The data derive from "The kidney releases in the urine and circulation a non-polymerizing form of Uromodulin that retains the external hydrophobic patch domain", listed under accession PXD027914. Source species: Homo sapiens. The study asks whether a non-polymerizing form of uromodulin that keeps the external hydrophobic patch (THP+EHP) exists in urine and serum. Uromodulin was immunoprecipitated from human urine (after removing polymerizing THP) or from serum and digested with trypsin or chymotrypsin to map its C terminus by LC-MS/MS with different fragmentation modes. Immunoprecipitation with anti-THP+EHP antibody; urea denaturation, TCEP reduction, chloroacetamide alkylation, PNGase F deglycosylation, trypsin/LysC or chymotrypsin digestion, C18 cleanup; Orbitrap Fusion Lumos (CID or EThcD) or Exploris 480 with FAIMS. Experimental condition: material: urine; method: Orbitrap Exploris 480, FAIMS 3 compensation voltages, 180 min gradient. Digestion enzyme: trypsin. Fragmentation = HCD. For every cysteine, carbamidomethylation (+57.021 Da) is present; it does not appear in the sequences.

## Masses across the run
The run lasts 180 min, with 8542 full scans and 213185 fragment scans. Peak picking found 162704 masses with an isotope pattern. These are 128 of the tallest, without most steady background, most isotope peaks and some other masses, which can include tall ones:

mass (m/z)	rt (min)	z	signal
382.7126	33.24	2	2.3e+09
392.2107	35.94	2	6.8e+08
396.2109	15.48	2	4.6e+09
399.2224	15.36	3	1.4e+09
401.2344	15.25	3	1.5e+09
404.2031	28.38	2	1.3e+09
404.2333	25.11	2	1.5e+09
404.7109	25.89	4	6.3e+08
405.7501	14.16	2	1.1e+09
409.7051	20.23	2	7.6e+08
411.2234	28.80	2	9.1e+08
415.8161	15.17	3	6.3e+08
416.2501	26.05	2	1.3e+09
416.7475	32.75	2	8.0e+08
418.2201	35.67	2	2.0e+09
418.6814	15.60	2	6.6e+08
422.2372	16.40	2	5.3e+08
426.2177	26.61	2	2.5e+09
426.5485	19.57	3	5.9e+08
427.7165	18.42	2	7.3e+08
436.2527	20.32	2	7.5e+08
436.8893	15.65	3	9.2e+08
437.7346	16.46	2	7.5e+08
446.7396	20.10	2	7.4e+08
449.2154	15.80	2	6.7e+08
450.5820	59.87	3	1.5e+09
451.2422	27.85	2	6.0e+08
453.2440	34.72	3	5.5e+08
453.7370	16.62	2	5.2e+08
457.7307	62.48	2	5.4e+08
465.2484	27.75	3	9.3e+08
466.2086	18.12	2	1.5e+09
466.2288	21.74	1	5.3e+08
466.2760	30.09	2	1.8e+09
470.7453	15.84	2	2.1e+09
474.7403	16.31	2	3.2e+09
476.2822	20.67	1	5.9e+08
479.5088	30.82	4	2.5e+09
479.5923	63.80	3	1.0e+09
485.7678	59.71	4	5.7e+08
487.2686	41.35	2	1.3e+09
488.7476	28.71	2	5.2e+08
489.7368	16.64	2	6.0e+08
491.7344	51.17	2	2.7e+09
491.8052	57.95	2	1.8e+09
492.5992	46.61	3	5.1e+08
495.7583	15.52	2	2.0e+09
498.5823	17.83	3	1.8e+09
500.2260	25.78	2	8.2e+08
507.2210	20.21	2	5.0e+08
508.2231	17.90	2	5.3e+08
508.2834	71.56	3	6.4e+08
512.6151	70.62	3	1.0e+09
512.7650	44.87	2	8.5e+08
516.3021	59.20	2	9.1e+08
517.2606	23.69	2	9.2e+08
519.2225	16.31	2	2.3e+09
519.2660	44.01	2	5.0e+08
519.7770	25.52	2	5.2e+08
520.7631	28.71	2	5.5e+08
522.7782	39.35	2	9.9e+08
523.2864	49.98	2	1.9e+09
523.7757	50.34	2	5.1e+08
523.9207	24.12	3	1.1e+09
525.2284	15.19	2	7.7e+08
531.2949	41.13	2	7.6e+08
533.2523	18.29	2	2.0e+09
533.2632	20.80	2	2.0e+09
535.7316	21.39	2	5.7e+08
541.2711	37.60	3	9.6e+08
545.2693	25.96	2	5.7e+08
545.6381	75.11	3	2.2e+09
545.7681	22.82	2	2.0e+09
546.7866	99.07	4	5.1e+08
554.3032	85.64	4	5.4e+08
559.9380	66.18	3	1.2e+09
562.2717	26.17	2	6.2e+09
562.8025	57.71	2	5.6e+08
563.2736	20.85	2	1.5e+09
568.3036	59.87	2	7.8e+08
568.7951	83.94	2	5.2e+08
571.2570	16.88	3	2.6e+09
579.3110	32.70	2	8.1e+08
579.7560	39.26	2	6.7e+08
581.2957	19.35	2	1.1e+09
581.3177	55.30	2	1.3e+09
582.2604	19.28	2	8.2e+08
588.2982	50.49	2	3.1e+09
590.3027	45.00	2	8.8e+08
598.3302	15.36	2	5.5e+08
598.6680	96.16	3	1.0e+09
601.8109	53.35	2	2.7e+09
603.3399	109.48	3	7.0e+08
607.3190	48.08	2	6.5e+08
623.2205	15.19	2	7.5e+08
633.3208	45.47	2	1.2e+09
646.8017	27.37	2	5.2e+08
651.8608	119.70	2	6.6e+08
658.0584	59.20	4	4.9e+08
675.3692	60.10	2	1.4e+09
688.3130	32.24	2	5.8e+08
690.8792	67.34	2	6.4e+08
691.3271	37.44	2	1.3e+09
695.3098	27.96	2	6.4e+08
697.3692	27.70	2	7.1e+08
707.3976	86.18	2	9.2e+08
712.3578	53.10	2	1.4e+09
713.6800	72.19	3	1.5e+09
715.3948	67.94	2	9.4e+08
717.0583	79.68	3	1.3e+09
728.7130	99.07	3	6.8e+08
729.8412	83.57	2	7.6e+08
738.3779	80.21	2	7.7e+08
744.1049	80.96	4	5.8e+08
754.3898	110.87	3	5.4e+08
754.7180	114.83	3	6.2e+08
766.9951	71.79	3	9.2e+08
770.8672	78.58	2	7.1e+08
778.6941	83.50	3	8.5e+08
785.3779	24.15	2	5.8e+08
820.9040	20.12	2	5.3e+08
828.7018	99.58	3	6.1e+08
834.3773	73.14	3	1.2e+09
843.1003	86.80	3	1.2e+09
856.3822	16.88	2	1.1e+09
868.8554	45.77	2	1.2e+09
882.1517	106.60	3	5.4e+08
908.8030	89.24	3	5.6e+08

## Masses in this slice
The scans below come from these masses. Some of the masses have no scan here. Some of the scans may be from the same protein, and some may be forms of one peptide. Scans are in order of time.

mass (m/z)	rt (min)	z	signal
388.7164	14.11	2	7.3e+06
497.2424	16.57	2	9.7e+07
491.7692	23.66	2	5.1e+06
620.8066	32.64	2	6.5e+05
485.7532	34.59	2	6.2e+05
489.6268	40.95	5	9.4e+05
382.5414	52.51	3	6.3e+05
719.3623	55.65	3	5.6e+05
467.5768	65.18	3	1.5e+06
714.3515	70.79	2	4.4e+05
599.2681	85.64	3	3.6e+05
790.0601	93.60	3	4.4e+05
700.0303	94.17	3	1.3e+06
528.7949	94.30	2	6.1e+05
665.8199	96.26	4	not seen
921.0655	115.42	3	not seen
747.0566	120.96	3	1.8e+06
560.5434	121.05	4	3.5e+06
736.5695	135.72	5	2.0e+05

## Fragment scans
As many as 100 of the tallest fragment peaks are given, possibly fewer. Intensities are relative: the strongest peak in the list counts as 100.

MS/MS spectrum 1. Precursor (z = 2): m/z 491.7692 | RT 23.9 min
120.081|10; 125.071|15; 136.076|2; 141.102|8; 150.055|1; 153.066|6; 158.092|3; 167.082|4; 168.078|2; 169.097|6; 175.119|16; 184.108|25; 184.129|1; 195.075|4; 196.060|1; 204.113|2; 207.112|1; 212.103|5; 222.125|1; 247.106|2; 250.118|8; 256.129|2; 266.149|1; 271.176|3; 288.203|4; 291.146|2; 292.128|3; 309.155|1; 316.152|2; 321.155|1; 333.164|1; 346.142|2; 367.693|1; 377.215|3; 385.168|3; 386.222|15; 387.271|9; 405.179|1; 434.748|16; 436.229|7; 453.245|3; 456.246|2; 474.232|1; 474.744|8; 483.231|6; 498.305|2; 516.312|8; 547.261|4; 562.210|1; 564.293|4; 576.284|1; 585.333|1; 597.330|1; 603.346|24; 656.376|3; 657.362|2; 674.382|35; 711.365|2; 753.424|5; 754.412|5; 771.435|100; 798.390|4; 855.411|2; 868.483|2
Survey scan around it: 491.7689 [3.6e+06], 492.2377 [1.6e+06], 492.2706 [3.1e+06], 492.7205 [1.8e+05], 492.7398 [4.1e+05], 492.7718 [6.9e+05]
Candidate peptides:
* NPPASEVLR (99%)
Peaks accounted for: 771.435 = y7, 674.382 = y6, 184.108 = a2, 603.346 = y5, 434.748 = y8²⁺, 175.119 = y1, 386.222 = y7²⁺, 387.271 = y3, 141.102 = internal-PA-CO, 516.312 = y4, 169.097 = internal-PA, 754.412 = y7-NH3, 212.103 = b2, 753.424 = y7-H2O, 195.075 = b2-NH3, 288.203 = y2, 656.376 = y6-H2O, 292.128 = b3-NH3, 377.215 = y7-H2O²⁺, 158.092 = y1-NH3, 271.176 = y2-NH3, 256.129 = internal-PAS, 291.146 = b3-H2O, 657.362 = y6-NH3, 498.305 = y4-H2O, 868.483 = y8, 316.152 = internal-SEV, 309.155 = b3, 585.333 = y5-H2O, 266.149 = internal-PPA

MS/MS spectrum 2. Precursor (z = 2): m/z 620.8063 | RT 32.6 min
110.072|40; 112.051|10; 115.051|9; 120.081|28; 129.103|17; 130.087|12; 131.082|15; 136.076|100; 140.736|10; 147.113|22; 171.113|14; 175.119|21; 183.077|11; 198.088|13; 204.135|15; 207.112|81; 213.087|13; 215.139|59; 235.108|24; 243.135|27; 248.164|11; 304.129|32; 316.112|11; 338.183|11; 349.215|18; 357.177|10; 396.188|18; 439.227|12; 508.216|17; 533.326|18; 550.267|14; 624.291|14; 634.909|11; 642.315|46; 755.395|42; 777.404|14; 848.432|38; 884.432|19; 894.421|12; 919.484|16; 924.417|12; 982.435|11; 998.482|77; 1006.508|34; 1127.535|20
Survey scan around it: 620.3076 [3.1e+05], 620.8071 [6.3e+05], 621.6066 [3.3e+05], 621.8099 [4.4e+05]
Candidate peptides:
* AYSAAEDALTTK (99%)
Peaks accounted for: 136.076 = Y immonium, 207.112 = a2, 848.432 = y8, 1006.508 = y10, 304.129 = b3-H2O, 235.108 = b2, 147.113 = y1, 533.326 = y5, 129.103 = y1-H2O, 919.484 = y9, 777.404 = y7, 130.087 = y1-NH3, 316.112 = internal-AED, 248.164 = y2

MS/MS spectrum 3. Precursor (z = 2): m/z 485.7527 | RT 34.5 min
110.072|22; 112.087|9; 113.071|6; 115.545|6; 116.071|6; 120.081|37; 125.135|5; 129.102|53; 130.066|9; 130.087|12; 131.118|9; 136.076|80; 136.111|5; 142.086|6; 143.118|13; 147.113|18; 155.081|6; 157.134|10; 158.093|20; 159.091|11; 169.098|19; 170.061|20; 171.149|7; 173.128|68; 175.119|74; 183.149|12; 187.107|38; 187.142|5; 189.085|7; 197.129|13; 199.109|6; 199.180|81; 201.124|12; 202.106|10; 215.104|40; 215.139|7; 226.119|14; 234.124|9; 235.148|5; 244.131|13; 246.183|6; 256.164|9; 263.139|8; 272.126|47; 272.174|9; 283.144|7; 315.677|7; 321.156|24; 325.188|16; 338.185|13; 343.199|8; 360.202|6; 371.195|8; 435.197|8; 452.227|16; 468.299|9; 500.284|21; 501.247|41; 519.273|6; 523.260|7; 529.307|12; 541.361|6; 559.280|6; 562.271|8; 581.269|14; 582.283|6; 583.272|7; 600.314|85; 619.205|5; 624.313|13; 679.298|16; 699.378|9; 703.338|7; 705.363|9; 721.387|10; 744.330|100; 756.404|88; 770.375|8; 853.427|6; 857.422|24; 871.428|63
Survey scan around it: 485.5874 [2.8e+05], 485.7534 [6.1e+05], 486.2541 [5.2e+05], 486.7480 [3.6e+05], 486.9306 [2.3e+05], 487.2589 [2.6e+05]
Candidate peptides:
* VDGVVYYR (99%)
Peaks accounted for: 756.404 = y6, 600.314 = y4, 136.076 = Y immonium, 175.119 = y1, 871.428 = y7, 272.126 = b3, 501.247 = y3, 215.104 = b2, 187.107 = a2, 321.156 = y2-NH3, 158.093 = y1-NH3, 338.185 = y2, 244.131 = a3, 112.087 = R-NH3 immonium, 256.164 = internal-GVV, 699.378 = y5, 263.139 = internal-VY, 343.199 = a4, 371.195 = b4, 853.427 = y7-H2O

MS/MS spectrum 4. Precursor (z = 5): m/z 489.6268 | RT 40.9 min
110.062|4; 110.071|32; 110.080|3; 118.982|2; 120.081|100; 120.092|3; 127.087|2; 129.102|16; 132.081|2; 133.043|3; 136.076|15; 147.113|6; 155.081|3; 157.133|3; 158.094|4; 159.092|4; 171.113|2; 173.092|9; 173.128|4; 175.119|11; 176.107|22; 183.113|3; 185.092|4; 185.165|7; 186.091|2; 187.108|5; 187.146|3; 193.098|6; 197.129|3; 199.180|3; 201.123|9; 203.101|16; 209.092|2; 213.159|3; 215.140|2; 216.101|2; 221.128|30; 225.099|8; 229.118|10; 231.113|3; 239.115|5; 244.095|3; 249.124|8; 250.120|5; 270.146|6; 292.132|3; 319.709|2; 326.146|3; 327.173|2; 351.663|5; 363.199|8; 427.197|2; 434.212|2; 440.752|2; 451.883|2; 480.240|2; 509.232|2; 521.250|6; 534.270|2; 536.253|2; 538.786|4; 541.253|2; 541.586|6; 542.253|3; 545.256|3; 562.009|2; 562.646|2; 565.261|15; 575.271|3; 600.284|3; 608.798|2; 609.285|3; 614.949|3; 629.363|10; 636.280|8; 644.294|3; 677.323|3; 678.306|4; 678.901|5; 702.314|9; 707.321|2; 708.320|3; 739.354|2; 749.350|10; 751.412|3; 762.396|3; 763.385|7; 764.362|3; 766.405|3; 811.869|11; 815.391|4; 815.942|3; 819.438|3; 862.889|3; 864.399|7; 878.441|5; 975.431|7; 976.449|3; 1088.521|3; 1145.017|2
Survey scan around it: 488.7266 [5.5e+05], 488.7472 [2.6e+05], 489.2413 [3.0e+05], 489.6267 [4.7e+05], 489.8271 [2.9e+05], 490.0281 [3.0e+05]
Candidate peptides:
* FTFTSHTPGDHQICLHSN[Deamidated]STR (98%)
Peaks accounted for: 120.081 = F immonium, 110.071 = H immonium, 221.128 = a2, 565.261 = y5, 811.869 = y14²⁺, 175.119 = y1, 702.314 = y6, 249.124 = b2, 225.099 = internal-SH, 363.199 = y3, 975.431 = y8, 541.586 = y14³⁺, 351.663 = y6²⁺, 239.115 = internal-HT, 815.391 = y7, 158.094 = y1-NH3, 575.271 = y15³⁺, 677.323 = y11²⁺, 155.081 = internal-PG, 862.889 = b15-H2O²⁺, 1088.521 = y9, 976.449 = b9, 133.043 = C(cam) immonium, 326.146 = internal-TSH, 231.113 = b2-H2O, 600.284 = y10-NH3²⁺, 127.087 = internal-PG-CO, 509.232 = y13³⁺, 451.883 = y11³⁺, 427.197 = internal-TSHT, 608.798 = y10²⁺, 536.253 = y9-NH3²⁺

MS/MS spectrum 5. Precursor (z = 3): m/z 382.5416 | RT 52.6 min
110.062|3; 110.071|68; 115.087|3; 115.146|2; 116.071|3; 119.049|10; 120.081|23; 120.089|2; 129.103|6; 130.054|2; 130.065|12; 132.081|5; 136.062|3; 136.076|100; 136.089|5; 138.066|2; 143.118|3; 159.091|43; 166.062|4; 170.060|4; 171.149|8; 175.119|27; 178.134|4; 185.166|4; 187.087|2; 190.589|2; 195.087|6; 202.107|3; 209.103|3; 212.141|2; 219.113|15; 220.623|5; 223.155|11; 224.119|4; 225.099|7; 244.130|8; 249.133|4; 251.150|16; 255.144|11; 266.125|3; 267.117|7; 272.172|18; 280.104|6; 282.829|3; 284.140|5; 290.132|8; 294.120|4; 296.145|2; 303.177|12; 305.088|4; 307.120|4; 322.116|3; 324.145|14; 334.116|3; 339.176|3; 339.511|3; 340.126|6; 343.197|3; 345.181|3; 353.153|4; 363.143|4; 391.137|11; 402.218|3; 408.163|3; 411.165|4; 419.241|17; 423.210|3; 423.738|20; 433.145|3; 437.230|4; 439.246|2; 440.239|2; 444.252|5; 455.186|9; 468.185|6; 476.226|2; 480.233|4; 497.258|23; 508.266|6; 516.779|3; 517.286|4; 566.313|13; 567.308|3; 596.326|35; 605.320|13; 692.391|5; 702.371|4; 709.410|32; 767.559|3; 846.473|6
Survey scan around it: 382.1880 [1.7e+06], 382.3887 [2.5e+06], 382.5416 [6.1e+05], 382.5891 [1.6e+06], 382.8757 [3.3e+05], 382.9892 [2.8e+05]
Candidate peptides:
* KDTVPWFPR (99%)
Peaks accounted for: 159.091 = W immonium, 175.119 = y1, 120.081 = F immonium, 272.172 = y2, 419.241 = y3, 605.320 = y4, 255.144 = y2-NH3, 244.130 = b2, 444.252 = b4, 702.371 = y5, 402.218 = y3-NH3, 345.181 = b3
Apparently also in the isolation window: DSHAGLYMWHLVGHQR, charge 5, m/z 382.19; its peaks: 303.177 = y2, 340.126 = b3, 411.165 = b4, 440.239 = y3, 468.185 = b5, 497.258 = y4, 596.326 = y5, 709.410 = y6, 846.473 = y7

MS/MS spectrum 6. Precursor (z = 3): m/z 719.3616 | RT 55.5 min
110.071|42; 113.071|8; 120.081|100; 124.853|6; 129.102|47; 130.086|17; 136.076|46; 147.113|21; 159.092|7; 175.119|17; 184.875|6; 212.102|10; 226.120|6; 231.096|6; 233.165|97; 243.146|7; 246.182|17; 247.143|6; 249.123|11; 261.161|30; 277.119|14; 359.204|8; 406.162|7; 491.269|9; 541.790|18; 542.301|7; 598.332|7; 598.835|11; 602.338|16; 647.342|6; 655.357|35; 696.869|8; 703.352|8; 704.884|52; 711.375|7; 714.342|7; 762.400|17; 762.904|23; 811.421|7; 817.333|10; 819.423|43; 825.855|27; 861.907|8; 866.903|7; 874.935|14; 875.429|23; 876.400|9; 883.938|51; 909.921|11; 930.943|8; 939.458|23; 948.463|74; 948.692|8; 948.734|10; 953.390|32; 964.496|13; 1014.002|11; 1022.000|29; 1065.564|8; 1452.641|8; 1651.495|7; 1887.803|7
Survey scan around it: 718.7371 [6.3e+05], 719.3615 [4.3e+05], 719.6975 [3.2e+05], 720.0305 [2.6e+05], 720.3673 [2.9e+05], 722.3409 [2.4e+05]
Candidate peptides:
* LFEENDVNLTHIESRPSR (99%)
Peaks accounted for: 120.081 = F immonium, 233.165 = a2, 948.463 = y16²⁺, 704.884 = y12²⁺, 883.938 = y15²⁺, 819.423 = y14²⁺, 110.071 = H immonium, 655.357 = y11²⁺, 261.161 = b2, 1022.000 = y17²⁺, 875.429 = y15-NH3²⁺, 939.458 = b16-NH3²⁺, 762.904 = y13²⁺ M+1, 541.790 = y9²⁺, 762.400 = y13²⁺, 175.119 = y1, 602.338 = y5, 277.119 = internal-FE, 874.935 = y15-H2O²⁺, 964.496 = y8-NH3, 249.123 = internal-FE-CO, 491.269 = y8²⁺, 359.204 = y3, 406.162 = internal-FEE, 243.146 = b2-H2O, 598.332 = y10²⁺

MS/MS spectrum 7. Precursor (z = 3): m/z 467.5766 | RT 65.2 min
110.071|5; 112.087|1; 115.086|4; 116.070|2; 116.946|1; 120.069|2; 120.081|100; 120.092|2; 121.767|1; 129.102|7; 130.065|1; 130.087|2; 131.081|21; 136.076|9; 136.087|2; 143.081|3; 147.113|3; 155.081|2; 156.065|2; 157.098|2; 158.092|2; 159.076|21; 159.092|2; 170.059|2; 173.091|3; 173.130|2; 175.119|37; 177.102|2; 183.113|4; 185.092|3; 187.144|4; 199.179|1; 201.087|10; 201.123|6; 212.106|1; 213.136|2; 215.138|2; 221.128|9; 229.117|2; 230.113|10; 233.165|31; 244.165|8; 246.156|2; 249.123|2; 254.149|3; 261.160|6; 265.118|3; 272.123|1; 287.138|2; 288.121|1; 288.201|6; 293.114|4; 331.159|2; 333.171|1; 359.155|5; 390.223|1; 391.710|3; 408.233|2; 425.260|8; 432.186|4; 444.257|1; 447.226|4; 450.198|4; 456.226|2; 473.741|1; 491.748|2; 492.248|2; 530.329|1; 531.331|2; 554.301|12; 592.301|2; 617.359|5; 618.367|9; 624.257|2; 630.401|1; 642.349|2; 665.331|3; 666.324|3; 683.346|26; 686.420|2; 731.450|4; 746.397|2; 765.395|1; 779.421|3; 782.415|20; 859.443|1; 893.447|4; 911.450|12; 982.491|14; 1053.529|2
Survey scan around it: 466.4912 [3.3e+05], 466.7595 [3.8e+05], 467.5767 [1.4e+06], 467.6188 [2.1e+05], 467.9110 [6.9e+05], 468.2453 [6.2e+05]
Candidate peptides:
* FLSAAEVEEHLR (99%)
Peaks accounted for: 120.081 = F immonium, 175.119 = y1, 233.165 = a2, 683.346 = y5, 159.076 = internal-SA, 131.081 = internal-SA-CO, 782.415 = y6, 982.491 = y8, 911.450 = y7, 554.301 = y4, 201.087 = internal-AE, 230.113 = internal-SAA, 425.260 = y3, 201.123 = internal-LS, 261.160 = b2, 288.201 = y2, 110.071 = H immonium, 359.155 = internal-SAAE, 893.447 = y7-H2O, 183.113 = internal-LS-H2O, 115.086 = internal-AA-CO, 447.226 = y7-H2O²⁺, 391.710 = y6²⁺, 143.081 = internal-AA, 173.091 = internal-AE-CO, 665.331 = y5-H2O, 666.324 = y5-NH3, 492.248 = y8²⁺ M+1, 491.748 = y8²⁺, 229.117 = internal-EV, 158.092 = y1-NH3, 213.136 = y3²⁺, 456.226 = y7²⁺, 1053.529 = y9, 408.233 = y3-NH3, 765.395 = y6-NH3, 112.087 = R-NH3 immonium, 333.171 = y5-H2O²⁺, 272.123 = internal-AAE

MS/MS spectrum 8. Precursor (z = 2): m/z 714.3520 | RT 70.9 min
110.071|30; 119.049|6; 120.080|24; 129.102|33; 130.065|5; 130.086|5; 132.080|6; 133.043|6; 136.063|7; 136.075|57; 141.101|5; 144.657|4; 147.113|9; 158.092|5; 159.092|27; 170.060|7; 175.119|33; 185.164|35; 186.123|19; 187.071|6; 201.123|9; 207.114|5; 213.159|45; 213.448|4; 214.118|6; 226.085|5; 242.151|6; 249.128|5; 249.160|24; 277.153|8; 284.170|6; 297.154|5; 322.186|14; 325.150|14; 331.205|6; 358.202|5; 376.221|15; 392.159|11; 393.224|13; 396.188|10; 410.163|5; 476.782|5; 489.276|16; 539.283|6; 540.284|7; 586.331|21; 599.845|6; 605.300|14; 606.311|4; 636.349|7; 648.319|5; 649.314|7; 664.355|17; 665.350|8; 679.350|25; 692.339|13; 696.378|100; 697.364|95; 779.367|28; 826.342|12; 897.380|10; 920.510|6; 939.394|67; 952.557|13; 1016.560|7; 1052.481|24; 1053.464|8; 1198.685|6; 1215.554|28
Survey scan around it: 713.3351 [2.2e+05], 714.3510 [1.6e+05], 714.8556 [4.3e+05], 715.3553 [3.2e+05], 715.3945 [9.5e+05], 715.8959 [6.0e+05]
Candidate peptides:
* VIYICSSPDAFR (99%)
Peaks accounted for: 939.394 = y8, 136.075 = Y immonium, 213.159 = b2, 185.164 = a2, 175.119 = y1, 779.367 = y7, 1215.554 = y10, 1052.481 = y9, 120.080 = F immonium, 376.221 = b3, 322.186 = y2, 605.300 = y5, 692.339 = y6, 393.224 = y3, 133.043 = C(cam) immonium, 158.092 = y1-NH3

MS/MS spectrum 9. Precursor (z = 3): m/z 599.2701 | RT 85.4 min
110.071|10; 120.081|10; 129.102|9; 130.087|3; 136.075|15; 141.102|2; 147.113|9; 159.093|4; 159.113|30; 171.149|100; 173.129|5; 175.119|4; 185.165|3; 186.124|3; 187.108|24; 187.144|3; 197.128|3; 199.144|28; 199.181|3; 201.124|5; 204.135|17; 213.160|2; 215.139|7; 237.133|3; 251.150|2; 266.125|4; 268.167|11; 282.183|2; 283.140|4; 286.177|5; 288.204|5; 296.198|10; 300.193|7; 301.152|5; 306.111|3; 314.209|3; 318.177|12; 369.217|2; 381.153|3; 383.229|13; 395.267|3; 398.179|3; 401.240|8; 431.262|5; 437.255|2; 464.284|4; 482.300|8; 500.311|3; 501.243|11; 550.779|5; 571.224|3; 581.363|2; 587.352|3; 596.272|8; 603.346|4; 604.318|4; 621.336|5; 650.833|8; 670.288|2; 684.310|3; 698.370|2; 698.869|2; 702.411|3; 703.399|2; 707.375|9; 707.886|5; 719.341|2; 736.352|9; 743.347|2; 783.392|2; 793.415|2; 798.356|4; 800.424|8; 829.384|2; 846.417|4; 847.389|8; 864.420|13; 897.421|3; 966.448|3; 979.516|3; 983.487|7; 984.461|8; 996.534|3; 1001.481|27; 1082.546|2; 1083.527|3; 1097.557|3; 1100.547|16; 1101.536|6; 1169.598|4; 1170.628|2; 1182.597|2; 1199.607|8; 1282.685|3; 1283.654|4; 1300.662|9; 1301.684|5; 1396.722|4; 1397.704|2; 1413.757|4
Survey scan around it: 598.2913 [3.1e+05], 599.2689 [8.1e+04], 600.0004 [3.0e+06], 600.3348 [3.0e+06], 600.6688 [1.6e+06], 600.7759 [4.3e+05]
Candidate peptides:
* RVHTGESPHVCGDCGK (90%)
Peaks accounted for: 1001.481 = b9, 187.108 = y2-NH3, 204.135 = y2, 1100.547 = b10, 864.420 = b8, 501.243 = b9²⁺, 110.071 = H immonium, 129.102 = y1-H2O, 147.113 = y1, 984.461 = b9-NH3, 847.389 = b8-NH3, 550.779 = b10²⁺, 846.417 = b8-H2O, 1083.527 = b10-NH3, 186.124 = y2-H2O, 130.087 = y1-NH3, 1082.546 = b10-H2O

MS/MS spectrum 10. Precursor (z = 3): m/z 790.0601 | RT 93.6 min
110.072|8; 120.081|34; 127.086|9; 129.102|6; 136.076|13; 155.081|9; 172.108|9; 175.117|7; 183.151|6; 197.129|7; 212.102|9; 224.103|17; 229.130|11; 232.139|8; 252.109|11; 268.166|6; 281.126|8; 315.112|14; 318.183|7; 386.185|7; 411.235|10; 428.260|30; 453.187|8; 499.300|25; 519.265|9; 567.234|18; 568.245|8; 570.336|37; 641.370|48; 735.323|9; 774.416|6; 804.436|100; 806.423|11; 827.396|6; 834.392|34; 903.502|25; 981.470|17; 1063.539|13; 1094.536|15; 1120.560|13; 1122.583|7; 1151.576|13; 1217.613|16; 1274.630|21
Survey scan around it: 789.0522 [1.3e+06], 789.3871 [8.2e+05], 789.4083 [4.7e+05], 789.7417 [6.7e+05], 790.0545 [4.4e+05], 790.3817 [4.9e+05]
Candidate peptides:
* WEHNPAVFLGPGCVYAAAPVGR (99%)
Peaks accounted for: 804.436 = y8, 641.370 = y7, 570.336 = y6, 120.081 = F immonium, 834.392 = b7, 428.260 = y4, 499.300 = y5, 903.502 = y9, 1274.630 = y13, 567.234 = b4, 981.470 = b8, 1217.613 = y12, 1094.536 = b9, 315.112 = internal-PGC, 1151.576 = b10, 1063.539 = y10, 1120.560 = y11, 136.076 = Y immonium, 252.109 = internal-HN, 411.235 = y4-NH3, 212.102 = internal-NP, 127.086 = internal-GP-CO, 735.323 = b6, 155.081 = internal-GP, 453.187 = b3, 232.139 = y2, 110.072 = H immonium, 175.117 = y1, 318.183 = internal-AVF, 197.129 = internal-PV, 268.166 = internal-PAV

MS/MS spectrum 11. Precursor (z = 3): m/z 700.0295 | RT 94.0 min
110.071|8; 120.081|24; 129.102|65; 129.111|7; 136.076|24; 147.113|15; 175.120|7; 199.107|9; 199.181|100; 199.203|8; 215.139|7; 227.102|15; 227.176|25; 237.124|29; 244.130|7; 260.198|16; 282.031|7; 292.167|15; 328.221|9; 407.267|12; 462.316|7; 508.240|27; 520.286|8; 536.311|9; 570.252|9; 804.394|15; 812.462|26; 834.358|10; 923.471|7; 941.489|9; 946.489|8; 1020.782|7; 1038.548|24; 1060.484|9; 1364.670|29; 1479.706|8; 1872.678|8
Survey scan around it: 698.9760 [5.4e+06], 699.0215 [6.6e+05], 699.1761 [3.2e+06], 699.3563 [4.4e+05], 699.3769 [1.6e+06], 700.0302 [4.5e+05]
Candidate peptides:
* IITYKDPDNPEYLEFLK (99%)
Peaks accounted for: 199.181 = a2, 129.102 = y1-H2O, 1364.670 = y11, 508.240 = internal-TYKD, 812.462 = y6, 227.176 = b2, 136.076 = Y immonium, 1038.548 = y8, 120.081 = F immonium, 260.198 = y2, 147.113 = y1, 292.167 = internal-YK, 804.394 = y13²⁺, 227.102 = internal-PE, 407.267 = y3, 328.221 = b3, 199.107 = internal-PE-CO, 941.489 = y7, 536.311 = y4, 946.489 = b8, 1479.706 = y12, 244.130 = internal-KD, 215.139 = internal-IT, 923.471 = y7-H2O

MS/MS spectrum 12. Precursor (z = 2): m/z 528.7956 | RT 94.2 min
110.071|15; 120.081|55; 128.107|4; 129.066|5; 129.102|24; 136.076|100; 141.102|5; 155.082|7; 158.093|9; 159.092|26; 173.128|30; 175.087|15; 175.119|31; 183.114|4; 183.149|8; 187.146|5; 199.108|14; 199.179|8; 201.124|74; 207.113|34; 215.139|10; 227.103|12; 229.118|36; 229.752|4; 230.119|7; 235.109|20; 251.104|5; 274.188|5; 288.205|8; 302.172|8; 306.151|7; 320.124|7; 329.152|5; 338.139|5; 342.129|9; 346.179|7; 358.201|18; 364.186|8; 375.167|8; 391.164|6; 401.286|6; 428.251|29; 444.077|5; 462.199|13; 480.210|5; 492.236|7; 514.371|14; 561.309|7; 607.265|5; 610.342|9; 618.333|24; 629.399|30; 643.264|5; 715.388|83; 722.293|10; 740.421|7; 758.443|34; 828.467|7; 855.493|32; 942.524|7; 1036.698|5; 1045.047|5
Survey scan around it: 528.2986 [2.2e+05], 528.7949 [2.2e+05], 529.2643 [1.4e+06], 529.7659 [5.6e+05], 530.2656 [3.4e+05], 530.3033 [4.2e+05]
Candidate peptides:
* DLLPGWTVR (99%)
Peaks accounted for: 715.388 = y6, 201.124 = a2, 229.118 = b2, 175.119 = y1, 159.092 = W immonium, 618.333 = y5, 358.201 = y6²⁺, 158.093 = y1-NH3, 561.309 = y4, 828.467 = y7, 274.188 = y2

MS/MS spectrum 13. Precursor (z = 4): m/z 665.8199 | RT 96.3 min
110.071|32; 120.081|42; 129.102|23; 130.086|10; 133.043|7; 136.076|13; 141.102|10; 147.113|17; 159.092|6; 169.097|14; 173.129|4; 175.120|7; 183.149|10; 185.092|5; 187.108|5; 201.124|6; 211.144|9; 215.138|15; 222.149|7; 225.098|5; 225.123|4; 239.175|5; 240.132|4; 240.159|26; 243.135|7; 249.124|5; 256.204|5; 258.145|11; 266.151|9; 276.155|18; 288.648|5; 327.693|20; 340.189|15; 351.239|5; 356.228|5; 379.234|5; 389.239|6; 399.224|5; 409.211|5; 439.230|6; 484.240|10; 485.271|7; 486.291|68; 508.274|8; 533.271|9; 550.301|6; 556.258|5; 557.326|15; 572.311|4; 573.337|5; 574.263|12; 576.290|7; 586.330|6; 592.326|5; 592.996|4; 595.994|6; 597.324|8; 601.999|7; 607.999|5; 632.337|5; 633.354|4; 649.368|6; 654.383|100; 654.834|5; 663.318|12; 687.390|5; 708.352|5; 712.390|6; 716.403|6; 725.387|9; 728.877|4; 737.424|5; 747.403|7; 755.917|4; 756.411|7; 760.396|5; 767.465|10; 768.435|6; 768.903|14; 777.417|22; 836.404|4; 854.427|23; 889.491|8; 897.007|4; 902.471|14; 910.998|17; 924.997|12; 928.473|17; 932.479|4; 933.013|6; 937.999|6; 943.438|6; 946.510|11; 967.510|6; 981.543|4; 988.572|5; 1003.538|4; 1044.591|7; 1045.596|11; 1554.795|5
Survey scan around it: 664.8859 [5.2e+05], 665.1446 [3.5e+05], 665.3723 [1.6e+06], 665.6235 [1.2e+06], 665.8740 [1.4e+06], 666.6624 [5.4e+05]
Candidate peptides:
* DRLN[Deamidated]ITVDHLEFAEDDLSHYTR (60%)
Peaks accounted for: 120.081 = F immonium, 110.071 = H immonium, 928.473 = b8, 136.076 = Y immonium, 663.318 = y5, 533.271 = b9²⁺, 576.290 = y4, 175.120 = y1, 439.230 = y3, 288.648 = y4²⁺

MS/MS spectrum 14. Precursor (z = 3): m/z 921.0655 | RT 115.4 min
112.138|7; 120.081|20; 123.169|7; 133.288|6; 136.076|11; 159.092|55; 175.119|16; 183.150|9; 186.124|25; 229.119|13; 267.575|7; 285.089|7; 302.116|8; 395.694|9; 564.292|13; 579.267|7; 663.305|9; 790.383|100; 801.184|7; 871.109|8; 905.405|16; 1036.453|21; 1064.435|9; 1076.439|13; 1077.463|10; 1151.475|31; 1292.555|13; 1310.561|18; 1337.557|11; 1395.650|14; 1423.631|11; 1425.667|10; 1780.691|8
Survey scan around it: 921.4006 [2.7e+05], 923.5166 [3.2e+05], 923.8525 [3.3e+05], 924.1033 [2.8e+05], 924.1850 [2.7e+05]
Candidate peptides:
* IDSSGDRETDFSLWDMDPENGAFR as its M+1 isotope (90%)
Peaks accounted for: 790.383 = y7, 159.092 = W immonium, 1151.475 = y10, 1036.453 = y9, 120.081 = F immonium, 1310.561 = b12, 175.119 = y1, 905.405 = y8, 1076.439 = b10, 564.292 = y5, 1292.555 = b12-H2O, 229.119 = b2, 1423.631 = b13, 1337.557 = y11, 395.694 = y7²⁺

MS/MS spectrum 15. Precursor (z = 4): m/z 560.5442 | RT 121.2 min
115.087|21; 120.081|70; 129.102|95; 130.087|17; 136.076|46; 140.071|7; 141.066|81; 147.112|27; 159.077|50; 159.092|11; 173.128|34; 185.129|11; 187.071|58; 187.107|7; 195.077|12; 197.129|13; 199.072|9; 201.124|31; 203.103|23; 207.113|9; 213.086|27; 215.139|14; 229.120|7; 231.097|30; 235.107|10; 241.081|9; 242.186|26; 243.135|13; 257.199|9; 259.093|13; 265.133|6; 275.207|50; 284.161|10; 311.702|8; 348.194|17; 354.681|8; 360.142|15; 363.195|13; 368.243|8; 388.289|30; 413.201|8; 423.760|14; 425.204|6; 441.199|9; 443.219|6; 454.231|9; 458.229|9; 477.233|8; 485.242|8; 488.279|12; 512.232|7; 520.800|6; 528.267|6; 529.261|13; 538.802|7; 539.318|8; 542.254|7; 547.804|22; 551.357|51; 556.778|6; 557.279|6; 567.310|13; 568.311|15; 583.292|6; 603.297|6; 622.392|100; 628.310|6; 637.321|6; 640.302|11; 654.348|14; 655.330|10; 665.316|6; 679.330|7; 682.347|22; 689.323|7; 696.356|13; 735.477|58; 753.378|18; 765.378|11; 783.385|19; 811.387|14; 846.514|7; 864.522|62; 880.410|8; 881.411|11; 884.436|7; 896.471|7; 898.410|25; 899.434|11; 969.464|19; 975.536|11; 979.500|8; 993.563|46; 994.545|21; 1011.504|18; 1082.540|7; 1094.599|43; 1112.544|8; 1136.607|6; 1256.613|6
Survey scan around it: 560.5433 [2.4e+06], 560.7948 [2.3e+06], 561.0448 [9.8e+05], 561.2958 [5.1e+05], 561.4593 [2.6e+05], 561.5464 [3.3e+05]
Candidate peptides:
* TDLEMQIEGLNEELAYLKK as its M+2 isotope (85%)
Peaks accounted for: 622.392 = y5, 129.102 = y1-H2O, 864.522 = y7, 735.477 = y6, 551.357 = y4, 275.207 = y2, 993.563 = y8, 136.076 = Y immonium, 388.289 = y3, 147.112 = y1, 348.194 = internal-LAY, 130.087 = y1-NH3, 423.760 = y7-H2O²⁺, 488.279 = y8-H2O²⁺, 975.536 = y8-H2O, 199.072 = b2-H2O, 257.199 = y2-H2O, 441.199 = b4-H2O, 311.702 = y5²⁺, 1112.544 = b10-H2O, 368.243 = y6²⁺, 477.233 = internal-ELAY, 846.514 = y7-H2O

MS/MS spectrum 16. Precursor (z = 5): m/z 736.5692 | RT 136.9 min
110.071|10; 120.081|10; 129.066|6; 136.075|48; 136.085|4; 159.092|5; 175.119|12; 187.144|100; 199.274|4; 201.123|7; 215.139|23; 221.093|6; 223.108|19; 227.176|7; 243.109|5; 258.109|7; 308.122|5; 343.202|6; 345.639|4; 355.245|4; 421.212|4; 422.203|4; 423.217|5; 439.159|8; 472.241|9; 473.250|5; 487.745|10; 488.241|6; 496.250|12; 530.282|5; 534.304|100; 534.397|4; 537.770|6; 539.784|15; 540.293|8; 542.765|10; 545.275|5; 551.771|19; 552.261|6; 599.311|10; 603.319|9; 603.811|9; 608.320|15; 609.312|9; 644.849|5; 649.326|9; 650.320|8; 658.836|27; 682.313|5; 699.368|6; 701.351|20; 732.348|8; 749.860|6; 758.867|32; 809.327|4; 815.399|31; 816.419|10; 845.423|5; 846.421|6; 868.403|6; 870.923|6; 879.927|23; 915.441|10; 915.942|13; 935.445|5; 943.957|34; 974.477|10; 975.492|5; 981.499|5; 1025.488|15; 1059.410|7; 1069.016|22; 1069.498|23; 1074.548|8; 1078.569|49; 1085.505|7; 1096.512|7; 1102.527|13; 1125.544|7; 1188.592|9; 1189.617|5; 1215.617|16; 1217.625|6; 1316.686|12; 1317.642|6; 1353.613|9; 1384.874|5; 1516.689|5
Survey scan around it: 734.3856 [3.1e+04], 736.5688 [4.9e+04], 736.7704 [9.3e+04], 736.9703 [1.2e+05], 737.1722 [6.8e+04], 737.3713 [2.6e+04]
Candidate peptides:
* TIQELDRFANQILSYGAELDADHPGFKDPVYR (99%)
Peaks accounted for: 534.304 = y4, 187.144 = a2, 1078.569 = y9, 136.075 = Y immonium, 943.957 = y17²⁺, 758.867 = y13²⁺, 815.399 = y14²⁺, 658.836 = b11²⁺, 215.139 = b2, 879.927 = y15²⁺, 1069.016 = y19²⁺, 701.351 = y12²⁺, 1215.617 = y10, 608.320 = y10²⁺, 1025.488 = y18²⁺, 539.784 = y9²⁺, 915.942 = y16²⁺ M+1, 175.119 = y1, 110.071 = H immonium, 915.441 = y16²⁺, 120.081 = F immonium, 599.311 = y10-H2O²⁺, 1188.592 = b10, 649.326 = y5, 472.241 = b4, 1074.548 = b9, 650.320 = b11-NH3²⁺, 439.159 = internal-DADH, 258.109 = internal-QE, 1125.544 = y20²⁺, 227.176 = internal-IL, 201.123 = internal-LS, 870.923 = y15-H2O²⁺, 343.202 = b3, 749.860 = y13-H2O²⁺, 221.093 = internal-YG, 129.066 = internal-GA, 243.109 = internal-NQ, 1516.689 = y13, 935.445 = y17-NH3²⁺, 308.122 = internal-SYG, 981.499 = y8, 545.275 = internal-PGFKD

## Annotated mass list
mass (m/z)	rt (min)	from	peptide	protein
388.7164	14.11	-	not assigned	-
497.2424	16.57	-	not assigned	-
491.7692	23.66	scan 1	NPPASEVLR	PON1
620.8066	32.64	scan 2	AYSAAEDALTTK	CRYM
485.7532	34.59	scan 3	VDGVVYYR	STOM (or a close relative)
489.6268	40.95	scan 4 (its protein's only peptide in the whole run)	FTFTSHTPGDHQICLHSN[Deamidated]STR	TMED4 (rests on one peptide)
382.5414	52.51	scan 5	KDTVPWFPR	PAH
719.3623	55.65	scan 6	LFEENDVNLTHIESRPSR	PAH
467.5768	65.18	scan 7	FLSAAEVEEHLR	CRYM
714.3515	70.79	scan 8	VIYICSSPDAFR	NPR1
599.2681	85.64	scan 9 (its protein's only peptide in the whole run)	RVHTGESPHVCGDCGK	ZNF792 (rests on one peptide)
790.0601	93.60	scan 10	WEHNPAVFLGPGCVYAAAPVGR	NPR1
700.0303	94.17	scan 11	IITYKDPDNPEYLEFLK	NPR1
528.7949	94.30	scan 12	DLLPGWTVR	NPR1
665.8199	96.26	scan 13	DRLN[Deamidated]ITVDHLEFAEDDLSHYTR (uncertain)	NPR1, if the peptide is right
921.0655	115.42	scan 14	IDSSGDRETDFSLWDMDPENGAFR as its M+1 isotope	NPR1
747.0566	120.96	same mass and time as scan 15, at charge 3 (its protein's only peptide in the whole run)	TDLEMQIEGLNEELAYLKK as its M+2 isotope	KRT15 (or a close relative), a contaminant (rests on one peptide)
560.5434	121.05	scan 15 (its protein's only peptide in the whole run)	TDLEMQIEGLNEELAYLKK as its M+2 isotope	KRT15 (or a close relative), a contaminant (rests on one peptide)
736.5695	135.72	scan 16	TIQELDRFANQILSYGAELDADHPGFKDPVYR	PAH

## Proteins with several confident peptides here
- Scans 2 and 7: 2 peptides of Ketimine reductase mu-crystallin (CRYM, Q14894). These scans cover residues 7-18 and 64-75 of its 314 residues.
- Scans 5, 6 and 16: 3 peptides of Phenylalanine-4-hydroxylase (PAH, P00439). These scans cover residues 54-71 and 115-155 of its 452 residues.
- Scans 8, 10, 11, 12 and 14: 5 peptides of Atrial natriuretic peptide receptor 1 (NPR1, P16066). These scans cover residues 71-79, 106-127, 241-252, 311-327 and 398-421 of its 1061 residues. Scan 13 may belong here too.